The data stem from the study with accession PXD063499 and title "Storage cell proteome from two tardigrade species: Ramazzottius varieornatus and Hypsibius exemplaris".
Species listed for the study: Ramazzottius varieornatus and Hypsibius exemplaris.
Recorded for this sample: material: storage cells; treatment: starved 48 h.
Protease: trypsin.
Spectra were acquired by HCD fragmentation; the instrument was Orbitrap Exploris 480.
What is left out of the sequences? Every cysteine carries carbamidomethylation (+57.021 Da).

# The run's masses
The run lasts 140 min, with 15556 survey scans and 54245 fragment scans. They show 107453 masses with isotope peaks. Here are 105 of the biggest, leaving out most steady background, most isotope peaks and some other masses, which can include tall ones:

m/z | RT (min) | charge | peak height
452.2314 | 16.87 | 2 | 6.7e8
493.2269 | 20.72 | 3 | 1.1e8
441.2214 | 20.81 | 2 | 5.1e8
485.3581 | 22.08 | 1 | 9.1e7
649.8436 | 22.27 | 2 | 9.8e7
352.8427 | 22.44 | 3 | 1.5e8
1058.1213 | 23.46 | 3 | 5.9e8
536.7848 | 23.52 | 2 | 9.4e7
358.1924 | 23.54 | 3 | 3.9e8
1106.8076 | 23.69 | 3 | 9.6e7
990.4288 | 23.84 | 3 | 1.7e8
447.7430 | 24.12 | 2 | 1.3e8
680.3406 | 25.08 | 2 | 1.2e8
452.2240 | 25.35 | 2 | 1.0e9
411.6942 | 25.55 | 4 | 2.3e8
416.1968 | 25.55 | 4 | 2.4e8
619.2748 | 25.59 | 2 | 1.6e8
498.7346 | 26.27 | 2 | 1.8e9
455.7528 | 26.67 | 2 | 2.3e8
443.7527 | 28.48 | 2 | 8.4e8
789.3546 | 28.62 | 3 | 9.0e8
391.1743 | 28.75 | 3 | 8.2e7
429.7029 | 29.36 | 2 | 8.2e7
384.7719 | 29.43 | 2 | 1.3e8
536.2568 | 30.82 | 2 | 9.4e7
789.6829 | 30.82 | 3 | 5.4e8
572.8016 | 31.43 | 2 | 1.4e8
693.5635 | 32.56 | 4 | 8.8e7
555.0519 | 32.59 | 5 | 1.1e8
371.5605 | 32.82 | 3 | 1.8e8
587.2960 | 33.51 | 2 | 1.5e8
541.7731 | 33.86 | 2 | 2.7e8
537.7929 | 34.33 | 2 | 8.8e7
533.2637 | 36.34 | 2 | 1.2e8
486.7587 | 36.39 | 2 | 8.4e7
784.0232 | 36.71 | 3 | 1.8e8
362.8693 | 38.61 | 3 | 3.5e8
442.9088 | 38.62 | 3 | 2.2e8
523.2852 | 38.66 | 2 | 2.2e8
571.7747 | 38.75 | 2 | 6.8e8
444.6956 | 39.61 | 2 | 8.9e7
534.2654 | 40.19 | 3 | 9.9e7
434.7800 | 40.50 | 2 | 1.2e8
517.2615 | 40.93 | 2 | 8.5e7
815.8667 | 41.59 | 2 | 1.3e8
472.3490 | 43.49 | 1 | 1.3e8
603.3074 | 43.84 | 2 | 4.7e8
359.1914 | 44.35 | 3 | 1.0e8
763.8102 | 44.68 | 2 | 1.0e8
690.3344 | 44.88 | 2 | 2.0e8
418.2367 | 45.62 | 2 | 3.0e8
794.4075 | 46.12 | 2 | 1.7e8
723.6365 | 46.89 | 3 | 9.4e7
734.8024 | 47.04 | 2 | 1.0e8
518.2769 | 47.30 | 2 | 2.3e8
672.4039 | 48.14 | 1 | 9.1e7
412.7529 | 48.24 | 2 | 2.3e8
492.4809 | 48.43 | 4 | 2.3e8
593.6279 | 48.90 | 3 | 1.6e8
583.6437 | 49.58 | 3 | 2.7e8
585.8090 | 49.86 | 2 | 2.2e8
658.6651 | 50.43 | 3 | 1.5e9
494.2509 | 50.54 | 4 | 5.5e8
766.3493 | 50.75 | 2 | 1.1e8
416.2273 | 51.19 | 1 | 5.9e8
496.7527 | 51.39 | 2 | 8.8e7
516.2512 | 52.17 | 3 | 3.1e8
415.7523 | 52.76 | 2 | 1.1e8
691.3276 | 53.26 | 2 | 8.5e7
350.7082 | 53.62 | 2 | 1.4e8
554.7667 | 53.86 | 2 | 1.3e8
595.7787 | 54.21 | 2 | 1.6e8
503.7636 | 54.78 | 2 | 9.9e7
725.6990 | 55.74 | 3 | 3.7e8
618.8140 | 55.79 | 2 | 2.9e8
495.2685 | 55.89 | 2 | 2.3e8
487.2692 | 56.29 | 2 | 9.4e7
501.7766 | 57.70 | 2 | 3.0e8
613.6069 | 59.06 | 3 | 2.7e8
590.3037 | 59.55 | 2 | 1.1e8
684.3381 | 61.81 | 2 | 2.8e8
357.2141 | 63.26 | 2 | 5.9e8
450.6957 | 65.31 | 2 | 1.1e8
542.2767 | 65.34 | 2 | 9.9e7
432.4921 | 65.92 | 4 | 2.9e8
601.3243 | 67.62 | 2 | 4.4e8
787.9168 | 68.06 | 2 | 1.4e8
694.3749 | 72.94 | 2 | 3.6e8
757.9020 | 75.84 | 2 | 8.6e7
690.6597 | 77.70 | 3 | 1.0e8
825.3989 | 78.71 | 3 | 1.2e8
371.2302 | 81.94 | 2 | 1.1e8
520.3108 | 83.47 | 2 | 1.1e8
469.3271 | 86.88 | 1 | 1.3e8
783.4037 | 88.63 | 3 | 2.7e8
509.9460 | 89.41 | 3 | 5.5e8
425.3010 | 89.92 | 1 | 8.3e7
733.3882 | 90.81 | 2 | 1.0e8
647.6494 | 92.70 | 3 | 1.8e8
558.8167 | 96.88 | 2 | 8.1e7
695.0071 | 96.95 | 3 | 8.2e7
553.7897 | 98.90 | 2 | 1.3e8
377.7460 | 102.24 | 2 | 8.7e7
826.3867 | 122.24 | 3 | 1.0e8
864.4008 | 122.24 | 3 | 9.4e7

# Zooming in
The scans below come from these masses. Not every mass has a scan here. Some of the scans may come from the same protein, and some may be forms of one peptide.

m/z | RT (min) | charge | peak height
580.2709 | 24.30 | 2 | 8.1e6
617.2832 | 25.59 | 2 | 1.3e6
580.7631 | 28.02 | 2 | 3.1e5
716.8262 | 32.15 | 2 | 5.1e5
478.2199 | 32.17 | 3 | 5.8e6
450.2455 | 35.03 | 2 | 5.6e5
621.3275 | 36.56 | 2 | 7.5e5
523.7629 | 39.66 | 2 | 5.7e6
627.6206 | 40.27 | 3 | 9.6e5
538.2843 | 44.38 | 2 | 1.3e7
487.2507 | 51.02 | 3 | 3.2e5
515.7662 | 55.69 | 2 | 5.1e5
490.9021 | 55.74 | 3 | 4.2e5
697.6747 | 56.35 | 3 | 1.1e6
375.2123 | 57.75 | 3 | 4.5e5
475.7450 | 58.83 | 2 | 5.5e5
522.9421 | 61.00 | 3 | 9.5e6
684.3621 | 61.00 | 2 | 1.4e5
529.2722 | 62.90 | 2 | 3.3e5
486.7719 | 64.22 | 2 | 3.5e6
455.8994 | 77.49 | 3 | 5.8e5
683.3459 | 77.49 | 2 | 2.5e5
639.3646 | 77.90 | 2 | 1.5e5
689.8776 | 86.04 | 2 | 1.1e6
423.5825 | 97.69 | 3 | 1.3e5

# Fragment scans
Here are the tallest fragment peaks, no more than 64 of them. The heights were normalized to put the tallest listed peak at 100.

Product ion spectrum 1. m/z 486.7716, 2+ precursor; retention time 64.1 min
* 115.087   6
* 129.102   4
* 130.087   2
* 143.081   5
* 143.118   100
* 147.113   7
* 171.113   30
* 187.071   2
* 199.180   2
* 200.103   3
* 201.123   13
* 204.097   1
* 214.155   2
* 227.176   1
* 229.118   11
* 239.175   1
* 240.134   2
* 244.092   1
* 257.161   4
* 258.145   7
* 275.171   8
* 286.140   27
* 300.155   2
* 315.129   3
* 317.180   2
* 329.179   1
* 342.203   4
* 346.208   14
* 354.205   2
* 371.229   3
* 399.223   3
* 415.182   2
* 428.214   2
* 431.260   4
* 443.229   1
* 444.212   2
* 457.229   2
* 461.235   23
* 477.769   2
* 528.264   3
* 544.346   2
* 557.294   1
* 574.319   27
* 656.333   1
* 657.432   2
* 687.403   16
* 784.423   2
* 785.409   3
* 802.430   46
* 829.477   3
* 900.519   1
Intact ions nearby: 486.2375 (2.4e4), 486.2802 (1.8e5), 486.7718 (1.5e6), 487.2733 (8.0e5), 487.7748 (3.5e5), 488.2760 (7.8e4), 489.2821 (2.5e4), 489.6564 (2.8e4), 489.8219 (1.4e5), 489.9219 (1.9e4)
Matched peaks: 147.113 (y1 +K), 275.171 (y2 +Q), 346.208 (y3 +A), 461.235 (y4 +D), 574.319 (y5 +I), 687.403 (y6 +L), 802.430 (y7 +D), 171.113 (b2 +GL), 286.140 (b3 +D), 399.223 (b4 +L), 129.102 (y1-H2O), 130.087 (y1-NH3), 257.161 (y2-H2O), 329.179 (y3-NH3), 443.229 (y4-H2O), 444.212 (y4-NH3), 557.294 (y5-NH3), 784.423 (y7-H2O), 785.409 (y7-NH3), 143.118 (a2), 258.145 (a3), 371.229 (a4), 477.769 (precursor-H2O^2), 187.071 (internal DA), 199.180 (internal LI-CO), 200.103 (internal AQ), 201.123 (internal LD-CO), 227.176 (internal LI), 229.118 (internal LD), 300.155 (internal IDA), 315.129 (internal DAQ), 342.203 (internal LDL), 428.214 (internal IDAQ), 457.229 (internal DLID)
Leading candidate: GLDLIDAQK 0.99
Source protein: Uncharacterized protein (RvY_08067-1, A0A1D1V4G8)

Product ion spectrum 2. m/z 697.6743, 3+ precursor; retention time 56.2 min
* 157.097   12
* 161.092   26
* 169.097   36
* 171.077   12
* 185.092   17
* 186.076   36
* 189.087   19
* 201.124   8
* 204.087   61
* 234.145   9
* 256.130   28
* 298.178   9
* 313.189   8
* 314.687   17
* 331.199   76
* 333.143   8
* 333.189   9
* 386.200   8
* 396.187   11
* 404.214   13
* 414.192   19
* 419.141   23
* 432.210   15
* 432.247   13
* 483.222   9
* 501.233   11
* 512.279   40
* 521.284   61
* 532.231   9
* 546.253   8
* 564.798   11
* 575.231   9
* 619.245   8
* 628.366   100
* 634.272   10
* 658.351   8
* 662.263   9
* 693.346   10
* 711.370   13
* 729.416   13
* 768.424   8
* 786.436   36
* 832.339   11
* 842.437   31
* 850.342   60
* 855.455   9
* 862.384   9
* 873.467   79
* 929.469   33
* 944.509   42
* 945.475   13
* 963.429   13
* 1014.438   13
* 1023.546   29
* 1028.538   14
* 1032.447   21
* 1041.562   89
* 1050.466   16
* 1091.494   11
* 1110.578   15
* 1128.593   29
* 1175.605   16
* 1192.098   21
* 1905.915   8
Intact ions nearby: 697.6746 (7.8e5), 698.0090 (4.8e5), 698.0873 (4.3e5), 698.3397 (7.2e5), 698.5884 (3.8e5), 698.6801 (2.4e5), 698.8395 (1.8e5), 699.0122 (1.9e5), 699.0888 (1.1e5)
Matched peaks: 234.145 (y2 +SK), 331.199 (y3 +P), 432.247 (y4 +T), 628.366 (y6 +PV), 314.687 (y6^2), 729.416 (y7 +T), 786.436 (y8 +G), 873.467 (y9 +S), 944.509 (y10 +A), 1041.562 (y11 +P), 521.284 (y11^2), 1128.593 (y12 +S), 564.798 (y12^2), 189.087 (b2 +TS), 333.143 (b4 +SG), 432.210 (b5 +V), 634.272 (b7 +SD), 850.342 (b9 +TD), 963.429 (b10 +I), 1050.466 (b11 +S), 313.189 (y3-H2O), 157.097 (y3-H2O^2), 768.424 (y8-H2O), 855.455 (y9-H2O), 1023.546 (y11-H2O), 512.279 (y11-H2O^2), 1110.578 (y12-H2O), 171.077 (b2-H2O), 501.233 (b6-H2O), 832.339 (b9-H2O), 1032.447 (b11-H2O), 161.092 (a2), 404.214 (a5), 169.097 (internal PA), 185.092 (internal SP), 201.124 (internal IS), 256.130 (internal SPA), 298.178 (internal ISP), 419.141 (internal SDTD)
Leading candidate: TSSGVSDTDISPASGTPVTPSK 0.99
Source protein: Uncharacterized protein (RvY_08067-1, A0A1D1V4G8)

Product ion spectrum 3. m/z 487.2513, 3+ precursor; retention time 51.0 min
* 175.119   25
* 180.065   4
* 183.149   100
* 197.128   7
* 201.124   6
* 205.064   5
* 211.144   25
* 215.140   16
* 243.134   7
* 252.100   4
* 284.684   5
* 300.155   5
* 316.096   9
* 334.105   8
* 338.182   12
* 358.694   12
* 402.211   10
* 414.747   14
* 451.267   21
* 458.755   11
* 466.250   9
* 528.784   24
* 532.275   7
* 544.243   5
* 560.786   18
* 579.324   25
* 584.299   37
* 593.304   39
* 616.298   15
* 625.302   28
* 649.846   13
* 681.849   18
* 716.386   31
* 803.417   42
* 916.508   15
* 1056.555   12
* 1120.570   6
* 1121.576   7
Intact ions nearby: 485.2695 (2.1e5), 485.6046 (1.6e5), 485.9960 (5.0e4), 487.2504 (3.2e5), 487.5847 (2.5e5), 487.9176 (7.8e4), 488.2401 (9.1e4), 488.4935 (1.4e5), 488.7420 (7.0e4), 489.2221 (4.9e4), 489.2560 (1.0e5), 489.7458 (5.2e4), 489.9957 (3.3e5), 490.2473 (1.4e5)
Matched peaks: 175.119 (y1 +R), 338.182 (y2 +Y), 451.267 (y3 +L), 579.324 (y4 +Q), 716.386 (y5 +H), 358.694 (y5^2), 803.417 (y6 +S), 402.211 (y6^2), 916.508 (y7 +L), 458.755 (y7^2), 532.275 (y8^2 +M[+15.9949]), 1120.570 (y9 +G), 560.786 (y9^2), 625.302 (y10^2 +E), 681.849 (y11^2 +I), 211.144 (b2 +PI), 544.243 (b5 +EGM[+15.9949]), 1056.555 (y9-CH4SO), 528.784 (y9-CH4SO^2), 593.304 (y10-CH4SO^2), 616.298 (y10-H2O^2), 649.846 (y11-CH4SO^2), 183.149 (a2), 201.124 (internal LS), 205.064 (internal GM[+15.9949]), 215.140 (internal IE-CO), 243.134 (internal IE), 300.155 (internal IEG), 316.096 (internal EGM[+15.9949]-H2O), 334.105 (internal EGM[+15.9949]), 1121.576 (y9 isotope)
Leading candidate: PIEGM[+15.9949]LSHQLYR 0.99
Source protein: Peptidase M24 domain-containing protein (RvY_03235-1, A0A1D1UUE1)

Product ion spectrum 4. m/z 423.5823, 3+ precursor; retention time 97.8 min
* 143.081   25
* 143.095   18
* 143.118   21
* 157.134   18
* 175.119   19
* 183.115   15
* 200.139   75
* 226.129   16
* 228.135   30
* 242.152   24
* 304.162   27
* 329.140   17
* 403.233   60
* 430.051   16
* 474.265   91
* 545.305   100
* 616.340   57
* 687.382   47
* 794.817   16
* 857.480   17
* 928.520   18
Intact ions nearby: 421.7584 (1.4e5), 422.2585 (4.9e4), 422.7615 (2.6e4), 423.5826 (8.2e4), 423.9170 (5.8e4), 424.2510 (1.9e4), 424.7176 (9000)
Matched peaks: 175.119 (y1 +R), 304.162 (y2 +E), 403.233 (y3 +V), 474.265 (y4 +A), 545.305 (y5 +A), 616.340 (y6 +A), 687.382 (y7 +A), 857.480 (y9 +GL), 928.520 (y10 +A), 228.135 (b2 +NI), 200.139 (a2), 143.081 (internal AA), 242.152 (internal LAG)
Leading candidate: NILAGLAAAAVER 0.99
Source protein: Uncharacterized protein (RvY_08067-1, A0A1D1V4G8)

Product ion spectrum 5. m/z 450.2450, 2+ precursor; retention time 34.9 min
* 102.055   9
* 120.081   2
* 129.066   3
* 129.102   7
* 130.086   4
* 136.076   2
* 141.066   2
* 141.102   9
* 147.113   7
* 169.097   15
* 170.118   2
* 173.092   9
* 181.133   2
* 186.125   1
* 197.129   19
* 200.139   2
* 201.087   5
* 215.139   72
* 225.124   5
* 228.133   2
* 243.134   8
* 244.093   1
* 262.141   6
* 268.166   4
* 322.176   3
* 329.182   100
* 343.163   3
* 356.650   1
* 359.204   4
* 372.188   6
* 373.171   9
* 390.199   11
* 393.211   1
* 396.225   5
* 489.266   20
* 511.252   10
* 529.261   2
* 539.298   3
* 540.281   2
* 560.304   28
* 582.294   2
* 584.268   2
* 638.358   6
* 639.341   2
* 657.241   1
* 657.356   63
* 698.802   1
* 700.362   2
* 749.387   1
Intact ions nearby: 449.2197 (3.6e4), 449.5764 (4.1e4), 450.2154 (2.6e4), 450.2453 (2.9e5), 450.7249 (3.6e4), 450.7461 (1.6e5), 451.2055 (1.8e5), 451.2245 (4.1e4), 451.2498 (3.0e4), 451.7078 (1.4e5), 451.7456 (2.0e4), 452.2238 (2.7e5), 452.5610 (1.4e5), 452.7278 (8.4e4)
Matched peaks: 147.113 (y1 +K), 262.141 (y2 +D), 390.199 (y3 +Q), 489.266 (y4 +V), 560.304 (y5 +A), 657.356 (y6 +P), 329.182 (y6^2), 243.134 (b2 +EL), 129.102 (y1-H2O), 130.086 (y1-NH3), 372.188 (y3-H2O), 373.171 (y3-NH3), 639.341 (y6-H2O), 225.124 (b2-H2O), 322.176 (b3-H2O), 393.211 (b4-H2O), 102.055 (a1), 215.139 (a2), 141.102 (internal PA-CO), 169.097 (internal PA), 200.139 (internal VQ-CO), 228.133 (internal VQ), 244.093 (internal QD), 268.166 (internal PAV), 343.163 (internal VQD), 396.225 (internal PAVQ), 511.252 (internal PAVQD)
Leading candidate: ELPAVQDK 0.99
Source protein: Uncharacterized protein (RvY_08067-1, A0A1D1V4G8)

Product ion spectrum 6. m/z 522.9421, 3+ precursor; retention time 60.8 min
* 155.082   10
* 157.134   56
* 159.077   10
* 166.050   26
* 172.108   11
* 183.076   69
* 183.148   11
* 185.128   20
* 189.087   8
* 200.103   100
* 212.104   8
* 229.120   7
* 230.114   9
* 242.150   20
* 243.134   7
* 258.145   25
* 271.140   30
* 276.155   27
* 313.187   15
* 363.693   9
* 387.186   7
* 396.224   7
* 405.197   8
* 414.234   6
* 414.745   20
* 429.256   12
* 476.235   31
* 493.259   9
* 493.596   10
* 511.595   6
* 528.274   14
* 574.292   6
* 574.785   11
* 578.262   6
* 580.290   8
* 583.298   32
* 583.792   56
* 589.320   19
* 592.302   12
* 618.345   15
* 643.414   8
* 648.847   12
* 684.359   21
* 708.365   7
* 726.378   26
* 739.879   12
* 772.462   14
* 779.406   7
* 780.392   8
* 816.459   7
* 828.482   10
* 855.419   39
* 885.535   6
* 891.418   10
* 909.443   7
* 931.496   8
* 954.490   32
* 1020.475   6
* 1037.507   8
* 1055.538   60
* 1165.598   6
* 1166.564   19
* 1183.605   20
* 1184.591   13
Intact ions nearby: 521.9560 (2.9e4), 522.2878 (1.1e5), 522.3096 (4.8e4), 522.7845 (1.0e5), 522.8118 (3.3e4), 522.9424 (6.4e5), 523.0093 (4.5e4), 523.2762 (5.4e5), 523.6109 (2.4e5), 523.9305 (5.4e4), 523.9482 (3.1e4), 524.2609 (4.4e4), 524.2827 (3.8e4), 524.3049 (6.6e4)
Matched peaks: 276.155 (y2 +EK), 405.197 (y3 +E), 476.235 (y4 +A), 589.320 (y5 +I), 726.378 (y6 +H), 363.693 (y6^2), 855.419 (y7 +E), 954.490 (y8 +V), 1055.538 (y9 +T), 528.274 (y9^2), 1183.605 (y10 +Q), 592.302 (y10^2), 648.847 (y11^2 +I), 684.359 (y12^2 +A), 200.103 (b2 +AQ), 271.140 (b3 +A), 258.145 (y2-H2O), 387.186 (y3-H2O), 708.365 (y6-H2O), 1166.564 (y10-NH3), 583.298 (y10-H2O^2), 583.792 (y10-NH3^2), 739.879 (y13-NH3^2), 183.076 (b2-NH3), 172.108 (a2), 157.134 (internal AI-CO), 185.128 (internal AI), 212.104 (internal QT-H2O), 229.120 (internal VE), 230.114 (internal QT), 242.150 (internal IQ), 313.187 (internal QAI), 414.234 (internal AIQT)
Leading candidate: AQAIQTVEHIAEEK 0.99
Source protein: Uncharacterized protein (RvY_08067-1, A0A1D1V4G8)

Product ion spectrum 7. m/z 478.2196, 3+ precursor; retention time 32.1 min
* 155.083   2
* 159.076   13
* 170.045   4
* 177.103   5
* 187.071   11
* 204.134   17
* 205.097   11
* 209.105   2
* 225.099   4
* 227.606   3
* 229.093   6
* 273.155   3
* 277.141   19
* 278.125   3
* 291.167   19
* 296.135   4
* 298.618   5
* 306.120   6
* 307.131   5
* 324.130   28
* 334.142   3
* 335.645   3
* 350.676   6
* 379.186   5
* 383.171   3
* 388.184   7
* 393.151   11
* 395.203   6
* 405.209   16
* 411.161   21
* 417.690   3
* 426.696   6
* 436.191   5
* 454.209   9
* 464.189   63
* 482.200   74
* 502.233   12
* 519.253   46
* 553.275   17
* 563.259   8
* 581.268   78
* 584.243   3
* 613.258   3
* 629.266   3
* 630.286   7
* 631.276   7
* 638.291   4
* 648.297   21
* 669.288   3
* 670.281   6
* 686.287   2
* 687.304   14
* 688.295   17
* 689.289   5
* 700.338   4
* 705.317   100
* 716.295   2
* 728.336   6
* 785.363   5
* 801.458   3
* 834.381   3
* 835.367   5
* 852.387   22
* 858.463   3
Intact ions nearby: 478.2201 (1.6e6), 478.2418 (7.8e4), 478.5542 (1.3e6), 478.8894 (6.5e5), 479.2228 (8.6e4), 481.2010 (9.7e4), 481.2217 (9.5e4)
Matched peaks: 204.134 (y2 +GK), 291.167 (y3 +S), 405.209 (y4 +N), 519.253 (y5 +N), 648.297 (y6 +E), 705.317 (y7 +G), 852.387 (y8 +F), 426.696 (y8^2), 187.071 (b2 +DA), 324.130 (b3 +H), 411.161 (b4 +S), 482.200 (b5 +A), 581.268 (b6 +V), 728.336 (b7 +F), 785.363 (b8 +G), 273.155 (y3-H2O), 388.184 (y4-NH3), 630.286 (y6-H2O), 687.304 (y7-H2O), 688.295 (y7-NH3), 834.381 (y8-H2O), 835.367 (y8-NH3), 417.690 (y8-H2O^2), 306.120 (b3-H2O), 393.151 (b4-H2O), 464.189 (b5-H2O), 563.259 (b6-H2O), 159.076 (a2), 296.135 (a3), 383.171 (a4), 553.275 (a6), 700.338 (a7), 177.103 (internal FG-CO), 205.097 (internal FG), 209.105 (internal AH), 225.099 (internal HS), 229.093 (internal NN), 334.142 (internal FGE), 395.203 (internal HSAV)
Leading candidate: DAHSAVFGENNSGK 0.99
Source protein: Uncharacterized protein (RvY_08067-1, A0A1D1V4G8)

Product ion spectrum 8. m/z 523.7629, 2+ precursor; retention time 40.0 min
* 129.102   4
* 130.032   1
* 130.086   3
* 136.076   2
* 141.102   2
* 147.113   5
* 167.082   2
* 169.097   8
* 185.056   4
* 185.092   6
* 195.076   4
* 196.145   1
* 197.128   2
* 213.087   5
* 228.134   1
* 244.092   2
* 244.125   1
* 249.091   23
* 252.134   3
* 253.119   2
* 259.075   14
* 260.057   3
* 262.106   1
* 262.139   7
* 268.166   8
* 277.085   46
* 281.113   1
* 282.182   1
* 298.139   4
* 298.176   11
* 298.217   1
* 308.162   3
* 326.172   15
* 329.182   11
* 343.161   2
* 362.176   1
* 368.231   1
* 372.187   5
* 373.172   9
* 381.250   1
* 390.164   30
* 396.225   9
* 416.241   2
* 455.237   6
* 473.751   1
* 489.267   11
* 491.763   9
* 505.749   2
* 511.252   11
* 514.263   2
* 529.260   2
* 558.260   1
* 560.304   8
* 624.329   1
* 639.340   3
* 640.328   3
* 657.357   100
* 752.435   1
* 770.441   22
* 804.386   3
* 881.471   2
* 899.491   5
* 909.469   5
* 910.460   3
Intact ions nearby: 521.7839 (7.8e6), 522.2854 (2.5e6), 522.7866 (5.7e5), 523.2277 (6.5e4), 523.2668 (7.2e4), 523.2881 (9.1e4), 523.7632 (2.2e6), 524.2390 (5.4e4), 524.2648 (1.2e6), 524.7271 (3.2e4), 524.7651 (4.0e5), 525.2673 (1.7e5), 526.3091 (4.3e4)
Against scan 5, this peptide measures about 147.04 Da heavier. The peaks in common include scan 5's y1, y2, y4, y5, y6 and y6^2.
Matched peaks: 147.113 (y1 +K), 262.139 (y2 +D), 489.267 (y4 +VQ), 560.304 (y5 +A), 657.357 (y6 +P), 329.182 (y6^2), 770.441 (y7 +L), 899.491 (y8 +E), 277.085 (b2 +M[+15.9949]E), 558.260 (b5 +LPA), 129.102 (y1-H2O), 130.086 (y1-NH3), 372.187 (y3-H2O), 373.172 (y3-NH3), 640.328 (y6-NH3), 752.435 (y7-H2O), 881.471 (y8-H2O), 213.087 (b2-CH4SO), 259.075 (b2-H2O), 326.172 (b3-CH4SO), 249.091 (a2), 362.176 (a3), 491.763 (precursor-CH4SO^2), 141.102 (internal PA-CO), 169.097 (internal PA), 228.134 (internal VQ), 244.092 (internal QD), 268.166 (internal PAV), 282.182 (internal LPA), 343.161 (internal VQD), 381.250 (internal LPAV), 396.225 (internal PAVQ), 511.252 (internal PAVQD)
Leading candidate: M[+15.9949]ELPAVQDK 0.99
Source protein: Uncharacterized protein (RvY_08067-1, A0A1D1V4G8)

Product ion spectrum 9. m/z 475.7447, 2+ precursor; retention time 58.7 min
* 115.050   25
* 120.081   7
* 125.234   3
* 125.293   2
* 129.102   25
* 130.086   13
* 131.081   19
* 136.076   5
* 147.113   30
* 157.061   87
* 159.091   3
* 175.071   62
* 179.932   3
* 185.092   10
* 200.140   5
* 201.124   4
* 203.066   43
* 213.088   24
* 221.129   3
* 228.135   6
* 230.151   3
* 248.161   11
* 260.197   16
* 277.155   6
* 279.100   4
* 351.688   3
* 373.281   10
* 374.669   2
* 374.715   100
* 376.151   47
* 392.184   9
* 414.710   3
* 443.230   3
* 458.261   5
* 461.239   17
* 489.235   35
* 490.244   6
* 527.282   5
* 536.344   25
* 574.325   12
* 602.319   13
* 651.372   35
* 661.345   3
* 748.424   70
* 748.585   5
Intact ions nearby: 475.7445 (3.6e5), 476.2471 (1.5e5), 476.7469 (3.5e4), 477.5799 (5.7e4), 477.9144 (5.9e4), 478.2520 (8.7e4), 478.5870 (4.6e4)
Matched peaks: 147.113 (y1 +K), 260.197 (y2 +L), 373.281 (y3 +L), 536.344 (y4 +Y), 651.372 (y5 +D), 748.424 (y6 +P), 374.715 (y6^2), 203.066 (b2 +SD), 129.102 (y1-H2O), 130.086 (y1-NH3), 175.071 (a2), 185.092 (internal DP-CO), 213.088 (internal DP), 277.155 (internal YL), 279.100 (internal DY), 376.151 (internal PDY), 392.184 (internal DYL), 489.235 (internal PDYL), 602.319 (internal PDYLL), 136.076 (immonium Y)
Leading candidate: SDPDYLLK 0.99
Source protein: Peptidase M24 domain-containing protein (RvY_03235-1, A0A1D1UUE1)

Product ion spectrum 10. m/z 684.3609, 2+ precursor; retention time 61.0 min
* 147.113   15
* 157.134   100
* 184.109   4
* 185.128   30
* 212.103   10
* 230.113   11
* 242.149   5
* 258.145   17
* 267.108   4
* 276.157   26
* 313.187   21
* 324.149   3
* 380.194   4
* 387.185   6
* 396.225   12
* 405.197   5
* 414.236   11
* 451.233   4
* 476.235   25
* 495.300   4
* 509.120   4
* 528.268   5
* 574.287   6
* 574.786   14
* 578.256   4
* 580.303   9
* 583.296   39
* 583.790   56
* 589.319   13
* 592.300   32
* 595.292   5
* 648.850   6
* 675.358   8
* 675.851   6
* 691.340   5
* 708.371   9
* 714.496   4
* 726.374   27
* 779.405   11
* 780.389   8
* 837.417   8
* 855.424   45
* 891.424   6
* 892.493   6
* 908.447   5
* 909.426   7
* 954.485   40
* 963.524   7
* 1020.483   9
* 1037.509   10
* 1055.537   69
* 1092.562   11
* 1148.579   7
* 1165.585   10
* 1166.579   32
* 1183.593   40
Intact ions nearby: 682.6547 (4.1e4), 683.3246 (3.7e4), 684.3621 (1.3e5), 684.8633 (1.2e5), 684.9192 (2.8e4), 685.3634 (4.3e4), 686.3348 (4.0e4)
Compared with scan 6, this peptide measures about 199.10 Da lighter. The two peak together, so the shorter may have broken off the longer in the ion source. Recurring here: scan 6's y6, y7, y8, y9, y9^2, y10, y10^2 and y11^2.
Matched peaks: 147.113 (y1 +K), 276.157 (y2 +E), 405.197 (y3 +E), 476.235 (y4 +A), 589.319 (y5 +I), 726.374 (y6 +H), 855.424 (y7 +E), 954.485 (y8 +V), 1055.537 (y9 +T), 528.268 (y9^2), 1183.593 (y10 +Q), 592.300 (y10^2), 648.850 (y11^2 +I), 185.128 (b2 +AI), 313.187 (b3 +Q), 414.236 (b4 +T), 779.405 (b7 +VEH), 892.493 (b8 +I), 963.524 (b9 +A), 1092.562 (b10 +E), 258.145 (y2-H2O), 387.185 (y3-H2O), 708.371 (y6-H2O), 837.417 (y7-H2O), 1037.509 (y9-H2O), 1165.585 (y10-H2O), 1166.579 (y10-NH3), 583.296 (y10-H2O^2), 583.790 (y10-NH3^2), 396.225 (b4-H2O), 495.300 (b5-H2O), 157.134 (a2), 675.358 (precursor-H2O^2), 675.851 (precursor-NH3^2), 212.103 (internal QT-H2O), 230.113 (internal QT), 242.149 (internal IQ), 267.108 (internal EH), 380.194 (internal EHI)
Leading candidate: AIQTVEHIAEEK 0.99
Source protein: Uncharacterized protein (RvY_08067-1, A0A1D1V4G8)

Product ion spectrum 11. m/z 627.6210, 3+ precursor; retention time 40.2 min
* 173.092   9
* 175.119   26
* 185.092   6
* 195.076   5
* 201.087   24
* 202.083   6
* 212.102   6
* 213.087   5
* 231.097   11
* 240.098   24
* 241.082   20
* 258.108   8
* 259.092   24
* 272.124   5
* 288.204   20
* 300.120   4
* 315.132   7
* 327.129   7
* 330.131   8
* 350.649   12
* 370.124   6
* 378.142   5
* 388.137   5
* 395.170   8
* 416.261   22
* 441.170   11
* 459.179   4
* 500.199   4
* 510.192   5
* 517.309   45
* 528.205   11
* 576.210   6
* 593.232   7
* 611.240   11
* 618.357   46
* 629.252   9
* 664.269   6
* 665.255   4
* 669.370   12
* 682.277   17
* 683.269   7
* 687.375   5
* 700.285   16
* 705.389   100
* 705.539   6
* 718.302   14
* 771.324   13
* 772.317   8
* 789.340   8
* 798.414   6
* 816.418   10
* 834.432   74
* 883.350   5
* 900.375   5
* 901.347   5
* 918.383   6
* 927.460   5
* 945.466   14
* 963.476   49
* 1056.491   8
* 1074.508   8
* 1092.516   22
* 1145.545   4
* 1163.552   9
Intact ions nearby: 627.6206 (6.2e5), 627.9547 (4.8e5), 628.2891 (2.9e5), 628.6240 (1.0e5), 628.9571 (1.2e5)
Matched peaks: 175.119 (y1 +R), 288.204 (y2 +I), 416.261 (y3 +Q), 517.309 (y4 +T), 618.357 (y5 +T), 705.389 (y6 +S), 834.432 (y7 +E), 963.476 (y8 +E), 1092.516 (y9 +E), 1163.552 (y10 +A), 258.108 (b2 +EQ), 459.179 (b4 +SN), 718.302 (b7 +STA), 789.340 (b8 +A), 918.383 (b9 +E), 687.375 (y6-H2O), 816.418 (y7-H2O), 945.466 (y8-H2O), 1074.508 (y9-H2O), 1145.545 (y10-H2O), 240.098 (b2-H2O), 241.082 (b2-NH3), 327.129 (b3-H2O), 441.170 (b4-H2O), 528.205 (b5-H2O), 629.252 (b6-H2O), 700.285 (b7-H2O), 771.324 (b8-H2O), 772.317 (b8-NH3), 900.375 (b9-H2O), 901.347 (b9-NH3), 173.092 (internal TA), 201.087 (internal AE), 202.083 (internal SN), 231.097 (internal EE-CO), 259.092 (internal EE), 272.124 (internal AAE), 330.131 (internal AEE), 370.124 (internal EEE-H2O), 388.137 (internal EEE)
Leading candidate: EQSNSTAAEEESTTQIR 0.99
Source protein: Peptidase M24 domain-containing protein (RvY_03235-1, A0A1D1UUE1)

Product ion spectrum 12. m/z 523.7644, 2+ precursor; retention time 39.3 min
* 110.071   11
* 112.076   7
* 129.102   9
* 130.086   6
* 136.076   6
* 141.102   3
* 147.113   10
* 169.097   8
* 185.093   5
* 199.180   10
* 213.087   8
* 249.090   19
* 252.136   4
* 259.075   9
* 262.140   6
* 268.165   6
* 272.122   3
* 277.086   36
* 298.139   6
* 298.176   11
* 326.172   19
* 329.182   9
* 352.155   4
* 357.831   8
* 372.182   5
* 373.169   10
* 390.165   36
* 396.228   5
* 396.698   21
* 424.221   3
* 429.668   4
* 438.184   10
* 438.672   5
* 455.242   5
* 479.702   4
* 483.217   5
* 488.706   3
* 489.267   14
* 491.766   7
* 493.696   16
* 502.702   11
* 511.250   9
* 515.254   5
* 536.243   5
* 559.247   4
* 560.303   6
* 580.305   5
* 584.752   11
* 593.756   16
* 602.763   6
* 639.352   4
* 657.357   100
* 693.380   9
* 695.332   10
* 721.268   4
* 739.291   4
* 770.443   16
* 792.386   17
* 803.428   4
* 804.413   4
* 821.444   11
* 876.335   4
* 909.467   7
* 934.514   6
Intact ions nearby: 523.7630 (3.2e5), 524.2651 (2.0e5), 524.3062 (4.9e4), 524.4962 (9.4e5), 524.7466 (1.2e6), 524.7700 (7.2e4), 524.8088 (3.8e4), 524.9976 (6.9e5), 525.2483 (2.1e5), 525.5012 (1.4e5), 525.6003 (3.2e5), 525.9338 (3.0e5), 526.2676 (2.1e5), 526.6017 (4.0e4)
The same precursor as scan 8. Recurring here: that scan's b2, y1, y2, y4, y5, y6, y6^2 and y7.
Matched peaks: 147.113 (y1 +K), 262.140 (y2 +D), 489.267 (y4 +VQ), 560.303 (y5 +A), 657.357 (y6 +P), 329.182 (y6^2), 770.443 (y7 +L), 277.086 (b2 +M[+15.9949]E), 129.102 (y1-H2O), 130.086 (y1-NH3), 373.169 (y3-NH3), 639.352 (y6-H2O), 213.087 (b2-CH4SO), 259.075 (b2-H2O), 326.172 (b3-CH4SO), 249.090 (a2), 491.766 (precursor-CH4SO^2), 515.254 (precursor-NH3^2), 141.102 (internal PA-CO), 169.097 (internal PA), 268.165 (internal PAV), 396.228 (internal PAVQ), 511.250 (internal PAVQD)
Leading candidate: M[+15.9949]ELPAVQDK 0.99
Source protein: Uncharacterized protein (RvY_08067-1, A0A1D1V4G8)

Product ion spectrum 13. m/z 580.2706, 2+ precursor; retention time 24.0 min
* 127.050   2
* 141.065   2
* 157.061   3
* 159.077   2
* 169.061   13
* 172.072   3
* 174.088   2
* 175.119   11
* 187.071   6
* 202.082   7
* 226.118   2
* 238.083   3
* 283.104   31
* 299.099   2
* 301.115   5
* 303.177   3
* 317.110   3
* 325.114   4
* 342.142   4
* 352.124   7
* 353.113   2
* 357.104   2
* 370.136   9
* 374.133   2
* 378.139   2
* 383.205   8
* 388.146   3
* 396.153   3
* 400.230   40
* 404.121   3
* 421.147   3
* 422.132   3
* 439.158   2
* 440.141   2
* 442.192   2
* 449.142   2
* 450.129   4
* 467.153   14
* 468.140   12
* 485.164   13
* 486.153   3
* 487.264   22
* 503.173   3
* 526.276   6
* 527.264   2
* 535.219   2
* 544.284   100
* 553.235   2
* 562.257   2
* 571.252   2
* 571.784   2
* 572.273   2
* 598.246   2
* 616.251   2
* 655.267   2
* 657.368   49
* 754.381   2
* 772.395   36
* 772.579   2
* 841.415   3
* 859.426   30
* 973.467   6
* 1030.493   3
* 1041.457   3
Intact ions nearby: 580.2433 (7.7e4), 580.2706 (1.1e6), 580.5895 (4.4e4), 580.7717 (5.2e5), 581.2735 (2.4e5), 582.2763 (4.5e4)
Matched peaks: 175.119 (y1 +R), 303.177 (y2 +Q), 400.230 (y3 +P), 487.264 (y4 +S), 544.284 (y5 +G), 657.368 (y6 +L), 772.395 (y7 +D), 859.426 (y8 +S), 973.467 (y9 +N), 1030.493 (y10 +G), 187.071 (b2 +EG), 301.115 (b3 +N), 388.146 (b4 +S), 503.173 (b5 +D), 383.205 (y3-NH3), 526.276 (y5-H2O), 754.381 (y7-H2O), 841.415 (y8-H2O), 169.061 (b2-H2O), 283.104 (b3-H2O), 370.136 (b4-H2O), 485.164 (b5-H2O), 598.246 (b6-H2O), 655.267 (b7-H2O), 159.077 (a2), 172.072 (internal GN), 174.088 (internal NS-CO), 202.082 (internal NS), 226.118 (internal PQ), 299.099 (internal NSD-H2O), 317.110 (internal NSD), 374.133 (internal GNSD)
Leading candidate: EGNSDLGSPQR 0.99
Source protein: Uncharacterized protein (RvY_08067-1, A0A1D1V4G8)

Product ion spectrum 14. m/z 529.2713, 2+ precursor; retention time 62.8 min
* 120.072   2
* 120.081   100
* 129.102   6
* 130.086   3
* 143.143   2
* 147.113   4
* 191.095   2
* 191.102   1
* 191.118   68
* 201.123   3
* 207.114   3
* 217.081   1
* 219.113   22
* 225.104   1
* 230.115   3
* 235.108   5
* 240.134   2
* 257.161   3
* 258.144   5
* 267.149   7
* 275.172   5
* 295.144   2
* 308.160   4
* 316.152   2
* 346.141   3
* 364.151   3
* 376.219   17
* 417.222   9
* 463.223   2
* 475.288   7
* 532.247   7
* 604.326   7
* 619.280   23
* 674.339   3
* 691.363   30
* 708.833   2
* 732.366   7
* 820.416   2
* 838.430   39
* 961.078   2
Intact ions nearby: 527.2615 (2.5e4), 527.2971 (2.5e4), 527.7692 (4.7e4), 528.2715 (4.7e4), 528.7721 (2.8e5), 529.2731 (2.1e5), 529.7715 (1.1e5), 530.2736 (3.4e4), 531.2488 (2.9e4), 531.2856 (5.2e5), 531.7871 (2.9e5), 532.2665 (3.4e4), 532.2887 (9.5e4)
Matched peaks: 147.113 (y1 +K), 275.172 (y2 +Q), 376.219 (y3 +T), 475.288 (y4 +V), 604.326 (y5 +E), 691.363 (y6 +S), 838.430 (y7 +F), 219.113 (b2 +AF), 129.102 (y1-H2O), 130.086 (y1-NH3), 257.161 (y2-H2O), 258.144 (y2-NH3), 674.339 (y6-NH3), 820.416 (y7-H2O), 191.118 (a2), 201.123 (internal VT), 207.114 (internal FS-CO), 217.081 (internal SE), 230.115 (internal TQ), 235.108 (internal FS), 267.149 (internal FF-CO), 295.144 (internal FF), 316.152 (internal SEV), 346.141 (internal FSE-H2O), 364.151 (internal FSE), 463.223 (internal FSEV), 120.081 (immonium F)
Leading candidate: AFFSEVTQK at M+1 0.99
Source protein: Peptidase M24 domain-containing protein (RvY_03235-1, A0A1D1UUE1)

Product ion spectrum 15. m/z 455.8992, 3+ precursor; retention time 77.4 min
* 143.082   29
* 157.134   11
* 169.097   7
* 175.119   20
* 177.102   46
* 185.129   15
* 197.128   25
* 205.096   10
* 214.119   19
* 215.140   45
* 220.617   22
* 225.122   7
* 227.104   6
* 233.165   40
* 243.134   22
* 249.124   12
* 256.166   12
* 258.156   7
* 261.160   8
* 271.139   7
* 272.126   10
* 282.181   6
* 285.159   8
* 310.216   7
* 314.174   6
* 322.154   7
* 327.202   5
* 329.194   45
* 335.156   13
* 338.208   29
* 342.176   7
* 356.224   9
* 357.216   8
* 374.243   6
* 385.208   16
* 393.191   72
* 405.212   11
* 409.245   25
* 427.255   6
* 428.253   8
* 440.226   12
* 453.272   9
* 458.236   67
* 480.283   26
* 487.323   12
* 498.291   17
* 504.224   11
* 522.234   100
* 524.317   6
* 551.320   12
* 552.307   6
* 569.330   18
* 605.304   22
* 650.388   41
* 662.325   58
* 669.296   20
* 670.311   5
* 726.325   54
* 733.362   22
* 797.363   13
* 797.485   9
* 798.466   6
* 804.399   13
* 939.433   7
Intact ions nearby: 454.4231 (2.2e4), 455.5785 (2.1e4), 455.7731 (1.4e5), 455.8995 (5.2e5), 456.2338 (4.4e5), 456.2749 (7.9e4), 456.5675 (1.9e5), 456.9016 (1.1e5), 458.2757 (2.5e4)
Matched peaks: 175.119 (y1 +R), 322.154 (y2 +M[+15.9949]), 393.191 (y3 +A), 522.234 (y4 +E), 669.296 (y5 +F), 335.156 (y5^2), 726.325 (y6 +G), 797.363 (y7 +A), 939.433 (y9 +AA), 243.134 (b2 +EL), 427.255 (b4 +IA), 498.291 (b5 +A), 569.330 (b6 +A), 258.156 (y2-CH4SO), 329.194 (y3-CH4SO), 458.236 (y4-CH4SO), 504.224 (y4-H2O), 605.304 (y5-CH4SO), 662.325 (y6-CH4SO), 733.362 (y7-CH4SO), 804.399 (y8-CH4SO), 225.122 (b2-H2O), 338.208 (b3-H2O), 409.245 (b4-H2O), 480.283 (b5-H2O), 551.320 (b6-H2O), 215.140 (a2), 143.082 (internal AA), 157.134 (internal IA-CO), 177.102 (internal GF-CO), 185.129 (internal IA), 205.096 (internal GF), 214.119 (internal AAA), 256.166 (internal IAA), 271.139 (internal AAAG), 327.202 (internal IAAA)
Leading candidate: ELIAAAAGFEAM[+15.9949]R 0.99
Source protein: Uncharacterized protein (RvY_08067-1, A0A1D1V4G8)

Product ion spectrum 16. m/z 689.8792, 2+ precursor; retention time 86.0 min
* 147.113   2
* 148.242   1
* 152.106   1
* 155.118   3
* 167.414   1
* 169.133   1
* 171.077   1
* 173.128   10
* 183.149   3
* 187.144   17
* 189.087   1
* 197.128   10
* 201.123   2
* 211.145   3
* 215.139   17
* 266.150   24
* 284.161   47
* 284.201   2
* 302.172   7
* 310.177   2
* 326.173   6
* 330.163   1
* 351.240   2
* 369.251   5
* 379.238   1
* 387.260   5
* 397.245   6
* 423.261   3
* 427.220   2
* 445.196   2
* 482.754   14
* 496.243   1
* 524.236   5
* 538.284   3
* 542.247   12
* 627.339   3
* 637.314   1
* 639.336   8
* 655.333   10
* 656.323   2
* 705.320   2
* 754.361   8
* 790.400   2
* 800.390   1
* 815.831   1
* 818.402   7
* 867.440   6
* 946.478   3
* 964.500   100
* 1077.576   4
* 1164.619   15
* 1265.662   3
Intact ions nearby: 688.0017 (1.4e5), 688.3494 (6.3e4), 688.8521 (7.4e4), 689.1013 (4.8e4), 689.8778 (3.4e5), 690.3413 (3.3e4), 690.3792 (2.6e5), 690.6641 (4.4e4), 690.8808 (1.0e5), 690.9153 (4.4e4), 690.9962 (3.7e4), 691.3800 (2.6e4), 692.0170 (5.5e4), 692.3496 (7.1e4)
Matched peaks: 147.113 (y1 +K), 310.177 (y2 +Y), 423.261 (y3 +L), 538.284 (y4 +D), 639.336 (y5 +T), 754.361 (y6 +D), 867.440 (y7 +L), 964.500 (y8 +P), 482.754 (y8^2), 1077.576 (y9 +I), 1164.619 (y10 +S), 1265.662 (y11 +T), 215.139 (b2 +IT), 302.172 (b3 +S), 197.128 (b2-H2O), 284.161 (b3-H2O), 397.245 (b4-H2O), 187.144 (a2), 171.077 (internal TS-H2O), 173.128 (internal SI-CO), 183.149 (internal IP-CO), 189.087 (internal TS), 201.123 (internal SI), 211.145 (internal IP), 326.173 (internal PLD), 427.220 (internal PLDT), 445.196 (internal LDTD), 542.247 (internal PLDTD), 655.333 (internal PLDTDL)
Leading candidate: ITSIPLDTDLYK 0.99
Source protein: Peptidase M24 domain-containing protein (RvY_03235-1, A0A1D1UUE1)

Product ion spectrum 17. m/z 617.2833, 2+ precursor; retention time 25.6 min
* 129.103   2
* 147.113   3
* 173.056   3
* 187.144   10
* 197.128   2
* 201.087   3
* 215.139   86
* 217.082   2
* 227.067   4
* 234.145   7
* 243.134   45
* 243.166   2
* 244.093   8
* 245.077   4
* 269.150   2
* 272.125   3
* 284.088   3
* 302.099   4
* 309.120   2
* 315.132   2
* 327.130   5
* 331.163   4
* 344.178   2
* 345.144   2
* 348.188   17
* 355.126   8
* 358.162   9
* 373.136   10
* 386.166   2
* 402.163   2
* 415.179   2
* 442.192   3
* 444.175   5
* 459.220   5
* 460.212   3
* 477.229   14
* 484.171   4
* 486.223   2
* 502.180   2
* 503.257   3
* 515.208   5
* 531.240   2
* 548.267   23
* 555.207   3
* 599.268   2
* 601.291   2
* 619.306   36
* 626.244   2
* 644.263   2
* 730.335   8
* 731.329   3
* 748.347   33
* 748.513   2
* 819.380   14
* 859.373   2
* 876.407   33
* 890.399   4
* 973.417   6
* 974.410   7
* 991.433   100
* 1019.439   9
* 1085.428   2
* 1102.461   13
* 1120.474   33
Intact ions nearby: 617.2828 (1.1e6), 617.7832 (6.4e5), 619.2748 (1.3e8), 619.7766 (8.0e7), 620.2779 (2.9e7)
Matched peaks: 147.113 (y1 +K), 234.145 (y2 +S), 348.188 (y3 +N), 477.229 (y4 +E), 548.267 (y5 +A), 619.306 (y6 +A), 748.347 (y7 +E), 819.380 (y8 +A), 876.407 (y9 +G), 991.433 (y10 +D), 1120.474 (y11 +E), 243.134 (b2 +IE), 358.162 (b3 +D), 415.179 (b4 +G), 486.223 (b5 +A), 129.103 (y1-H2O), 331.163 (y3-NH3), 459.220 (y4-H2O), 531.240 (y5-NH3), 601.291 (y6-H2O), 730.335 (y7-H2O), 859.373 (y9-NH3), 973.417 (y10-H2O), 974.410 (y10-NH3), 1102.461 (y11-H2O), 215.139 (a2), 173.056 (internal DG), 201.087 (internal AE), 217.082 (internal ED-CO), 227.067 (internal ED-H2O), 244.093 (internal EN), 245.077 (internal ED), 272.125 (internal AEA), 284.088 (internal EDG-H2O), 302.099 (internal EDG), 315.132 (internal AEN), 373.136 (internal EDGA), 386.166 (internal AAEN), 402.163 (internal AENS)
Leading candidate: IEDGAEAAENSK 0.99
Source protein: Peptidase M24 domain-containing protein (RvY_03235-1, A0A1D1UUE1)

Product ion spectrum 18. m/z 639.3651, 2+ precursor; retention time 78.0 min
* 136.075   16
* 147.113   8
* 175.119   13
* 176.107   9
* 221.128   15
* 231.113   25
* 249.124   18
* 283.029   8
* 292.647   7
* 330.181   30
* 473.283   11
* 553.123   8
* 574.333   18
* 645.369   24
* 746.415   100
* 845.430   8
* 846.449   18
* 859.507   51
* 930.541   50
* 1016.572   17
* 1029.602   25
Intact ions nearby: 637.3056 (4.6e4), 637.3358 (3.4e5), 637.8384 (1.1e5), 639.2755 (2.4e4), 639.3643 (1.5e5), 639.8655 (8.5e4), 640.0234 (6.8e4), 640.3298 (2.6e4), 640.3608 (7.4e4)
Matched peaks: 175.119 (y1 +R), 473.283 (y4 +GLQ), 574.333 (y5 +T), 645.369 (y6 +A), 746.415 (y7 +T), 859.507 (y8 +I), 930.541 (y9 +A), 1029.602 (y10 +V), 249.124 (b2 +FT), 231.113 (b2-H2O), 330.181 (b3-H2O), 221.128 (a2)
Leading candidate: FTVAITATGLQR 0.65; alternatively FTVALTATGLQR 0.30
Source protein: Peptidase M24 domain-containing protein (RvY_03235-1, A0A1D1UUE1)

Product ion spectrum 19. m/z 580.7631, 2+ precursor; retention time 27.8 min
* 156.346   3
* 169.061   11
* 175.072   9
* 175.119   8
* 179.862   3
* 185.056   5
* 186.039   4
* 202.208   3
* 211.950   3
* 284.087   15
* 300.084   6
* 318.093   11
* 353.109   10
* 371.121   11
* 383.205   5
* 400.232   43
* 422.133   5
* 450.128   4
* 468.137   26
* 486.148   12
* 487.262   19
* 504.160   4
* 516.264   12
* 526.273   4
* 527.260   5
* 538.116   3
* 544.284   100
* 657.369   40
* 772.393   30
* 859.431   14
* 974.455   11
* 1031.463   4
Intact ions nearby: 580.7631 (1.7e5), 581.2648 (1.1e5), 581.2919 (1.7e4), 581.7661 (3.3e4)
Compared with scan 13, the neutral mass is about 0.99 Da heavier. Recurring here: scan 13's y1, y3, y4, y5, y6, y7 and y8. Moved by the same mass: scan 13's b5 to 504.160, y9 to 974.455, y10 to 1031.463.
Matched peaks: 175.119 (y1 +R), 400.232 (y3 +PQ), 487.262 (y4 +S), 544.284 (y5 +G), 657.369 (y6 +L), 772.393 (y7 +D), 859.431 (y8 +S), 974.455 (y9 +N[+0.9840]), 1031.463 (y10 +G), 504.160 (b5), 383.205 (y3-NH3), 526.273 (y5-H2O), 527.260 (y5-NH3), 169.061 (b2-H2O), 284.087 (b3-H2O), 371.121 (b4-H2O), 486.148 (b5-H2O), 300.084 (internal N[+0.9840]SD-H2O), 318.093 (internal N[+0.9840]SD)
Leading candidate: EGN[+0.9840]SDLGSPQR 0.99
Source protein: Uncharacterized protein (RvY_08067-1, A0A1D1V4G8)

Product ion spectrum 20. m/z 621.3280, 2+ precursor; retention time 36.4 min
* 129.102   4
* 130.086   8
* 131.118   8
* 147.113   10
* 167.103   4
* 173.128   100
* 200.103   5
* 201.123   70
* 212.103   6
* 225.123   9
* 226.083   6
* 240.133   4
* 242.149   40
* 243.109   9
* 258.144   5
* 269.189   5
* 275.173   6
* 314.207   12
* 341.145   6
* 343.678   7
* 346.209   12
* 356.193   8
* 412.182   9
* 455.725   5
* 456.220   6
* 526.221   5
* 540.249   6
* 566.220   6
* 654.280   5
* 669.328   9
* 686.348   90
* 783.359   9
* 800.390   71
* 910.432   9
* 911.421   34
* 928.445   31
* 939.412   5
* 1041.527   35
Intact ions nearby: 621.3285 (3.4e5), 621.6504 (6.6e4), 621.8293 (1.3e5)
Matched peaks: 147.113 (y1 +K), 275.173 (y2 +Q), 346.209 (y3 +A), 686.348 (y6 +PNE), 343.678 (y6^2), 800.390 (y7 +N), 928.445 (y8 +Q), 1041.527 (y9 +I), 201.123 (b2 +SI), 314.207 (b3 +I), 129.102 (y1-H2O), 130.086 (y1-NH3), 258.144 (y2-NH3), 783.359 (y7-NH3), 910.432 (y8-H2O), 911.421 (y8-NH3), 455.725 (y8-H2O^2), 173.128 (a2), 200.103 (internal AQ), 212.103 (internal NP), 242.149 (internal IQ), 243.109 (internal QN), 341.145 (internal PNE), 356.193 (internal IQN), 412.182 (internal PNEA)
Leading candidate: SIIQNPNEAQK 0.99
Source protein: Peptidase M24 domain-containing protein (RvY_03235-1, A0A1D1UUE1)

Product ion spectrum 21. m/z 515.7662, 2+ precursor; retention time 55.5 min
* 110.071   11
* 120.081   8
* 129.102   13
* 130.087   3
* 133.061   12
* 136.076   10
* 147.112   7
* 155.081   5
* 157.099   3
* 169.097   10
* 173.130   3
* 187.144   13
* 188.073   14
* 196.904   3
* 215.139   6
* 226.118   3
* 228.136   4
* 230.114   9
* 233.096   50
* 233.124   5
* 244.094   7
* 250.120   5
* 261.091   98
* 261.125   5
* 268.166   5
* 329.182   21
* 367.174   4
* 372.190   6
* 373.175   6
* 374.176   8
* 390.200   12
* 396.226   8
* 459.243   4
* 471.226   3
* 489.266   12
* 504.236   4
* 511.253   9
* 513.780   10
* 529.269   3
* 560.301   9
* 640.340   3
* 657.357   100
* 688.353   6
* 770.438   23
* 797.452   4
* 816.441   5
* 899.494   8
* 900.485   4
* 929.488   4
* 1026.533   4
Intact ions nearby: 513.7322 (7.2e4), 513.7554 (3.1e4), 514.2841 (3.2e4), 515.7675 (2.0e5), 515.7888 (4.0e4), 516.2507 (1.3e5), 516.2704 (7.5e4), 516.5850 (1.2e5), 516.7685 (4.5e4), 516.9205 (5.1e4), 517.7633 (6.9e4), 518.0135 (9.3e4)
Against scan 8, the neutral mass is about 15.99 Da lighter. Recurring here: scan 8's y1, y4, y5, y6, y6^2, y7 and y8. Moved by the same mass: that scan's b2 to 261.091.
Matched peaks: 147.112 (y1 +K), 390.200 (y3 +QD), 489.266 (y4 +V), 560.301 (y5 +A), 657.357 (y6 +P), 329.182 (y6^2), 770.438 (y7 +L), 899.494 (y8 +E), 261.091 (b2 +ME), 374.176 (b3 +L), 471.226 (b4 +P), 129.102 (y1-H2O), 130.087 (y1-NH3), 372.190 (y3-H2O), 373.175 (y3-NH3), 233.096 (a2), 169.097 (internal PA), 228.136 (internal VQ), 244.094 (internal QD), 268.166 (internal PAV), 396.226 (internal PAVQ), 511.253 (internal PAVQD)
Leading candidate: MELPAVQDK 0.99
Source protein: Uncharacterized protein (RvY_08067-1, A0A1D1V4G8)

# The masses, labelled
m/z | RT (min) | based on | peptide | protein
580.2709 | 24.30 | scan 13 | EGNSDLGSPQR | Uncharacterized protein (A0A1D1V4G8)
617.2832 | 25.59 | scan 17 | IEDGAEAAENSK | Peptidase M24 domain-containing protein (A0A1D1UUE1)
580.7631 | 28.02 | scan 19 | EGN[+0.9840]SDLGSPQR | Uncharacterized protein (A0A1D1V4G8)
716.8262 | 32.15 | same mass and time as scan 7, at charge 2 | DAHSAVFGENNSGK | Uncharacterized protein (A0A1D1V4G8)
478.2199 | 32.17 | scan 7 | DAHSAVFGENNSGK | Uncharacterized protein (A0A1D1V4G8)
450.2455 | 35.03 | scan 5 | ELPAVQDK | Uncharacterized protein (A0A1D1V4G8)
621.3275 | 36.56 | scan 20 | SIIQNPNEAQK | Peptidase M24 domain-containing protein (A0A1D1UUE1)
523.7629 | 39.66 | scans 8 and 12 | M[+15.9949]ELPAVQDK | Uncharacterized protein (A0A1D1V4G8)
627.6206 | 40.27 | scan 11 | EQSNSTAAEEESTTQIR | Peptidase M24 domain-containing protein (A0A1D1UUE1)
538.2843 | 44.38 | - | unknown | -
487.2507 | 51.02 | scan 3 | PIEGM[+15.9949]LSHQLYR | Peptidase M24 domain-containing protein (A0A1D1UUE1)
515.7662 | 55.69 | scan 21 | MELPAVQDK | Uncharacterized protein (A0A1D1V4G8)
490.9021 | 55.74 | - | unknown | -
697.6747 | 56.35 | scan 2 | TSSGVSDTDISPASGTPVTPSK | Uncharacterized protein (A0A1D1V4G8)
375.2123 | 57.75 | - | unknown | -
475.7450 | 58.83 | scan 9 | SDPDYLLK | Peptidase M24 domain-containing protein (A0A1D1UUE1)
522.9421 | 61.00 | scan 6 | AQAIQTVEHIAEEK | Uncharacterized protein (A0A1D1V4G8)
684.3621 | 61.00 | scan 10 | AIQTVEHIAEEK | Uncharacterized protein (A0A1D1V4G8)
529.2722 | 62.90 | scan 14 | AFFSEVTQK at M+1 | Peptidase M24 domain-containing protein (A0A1D1UUE1)
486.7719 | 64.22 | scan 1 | GLDLIDAQK | Uncharacterized protein (A0A1D1V4G8)
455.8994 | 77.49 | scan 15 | ELIAAAAGFEAM[+15.9949]R | Uncharacterized protein (A0A1D1V4G8)
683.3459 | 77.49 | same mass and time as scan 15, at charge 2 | ELIAAAAGFEAM[+15.9949]R | Uncharacterized protein (A0A1D1V4G8)
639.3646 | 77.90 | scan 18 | FTVAITATGLQR (I or L uncertain) | Peptidase M24 domain-containing protein (A0A1D1UUE1)
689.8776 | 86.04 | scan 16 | ITSIPLDTDLYK | Peptidase M24 domain-containing protein (A0A1D1UUE1)
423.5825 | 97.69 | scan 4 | NILAGLAAAAVER | Uncharacterized protein (A0A1D1V4G8)

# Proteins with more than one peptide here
- Scans 1, 2, 4, 5, 6, 7, 8, 10, 12, 13, 15, 19 and 21: 10 peptides of Uncharacterized protein (RvY_08067-1, A0A1D1V4G8). These scans cover residues 49-84, 92-104, 125-137, 143-151, 154-167, 184-192 and 197-207 of its 220 residues.
- Scans 3, 9, 11, 14, 16, 17, 18 and 20: 8 peptides of Peptidase M24 domain-containing protein (RvY_03235-1, A0A1D1UUE1). These scans cover residues 100-107, 187-198, 206-216, 269-277, 326-349, 393-404 and 408-424 of its 426 residues.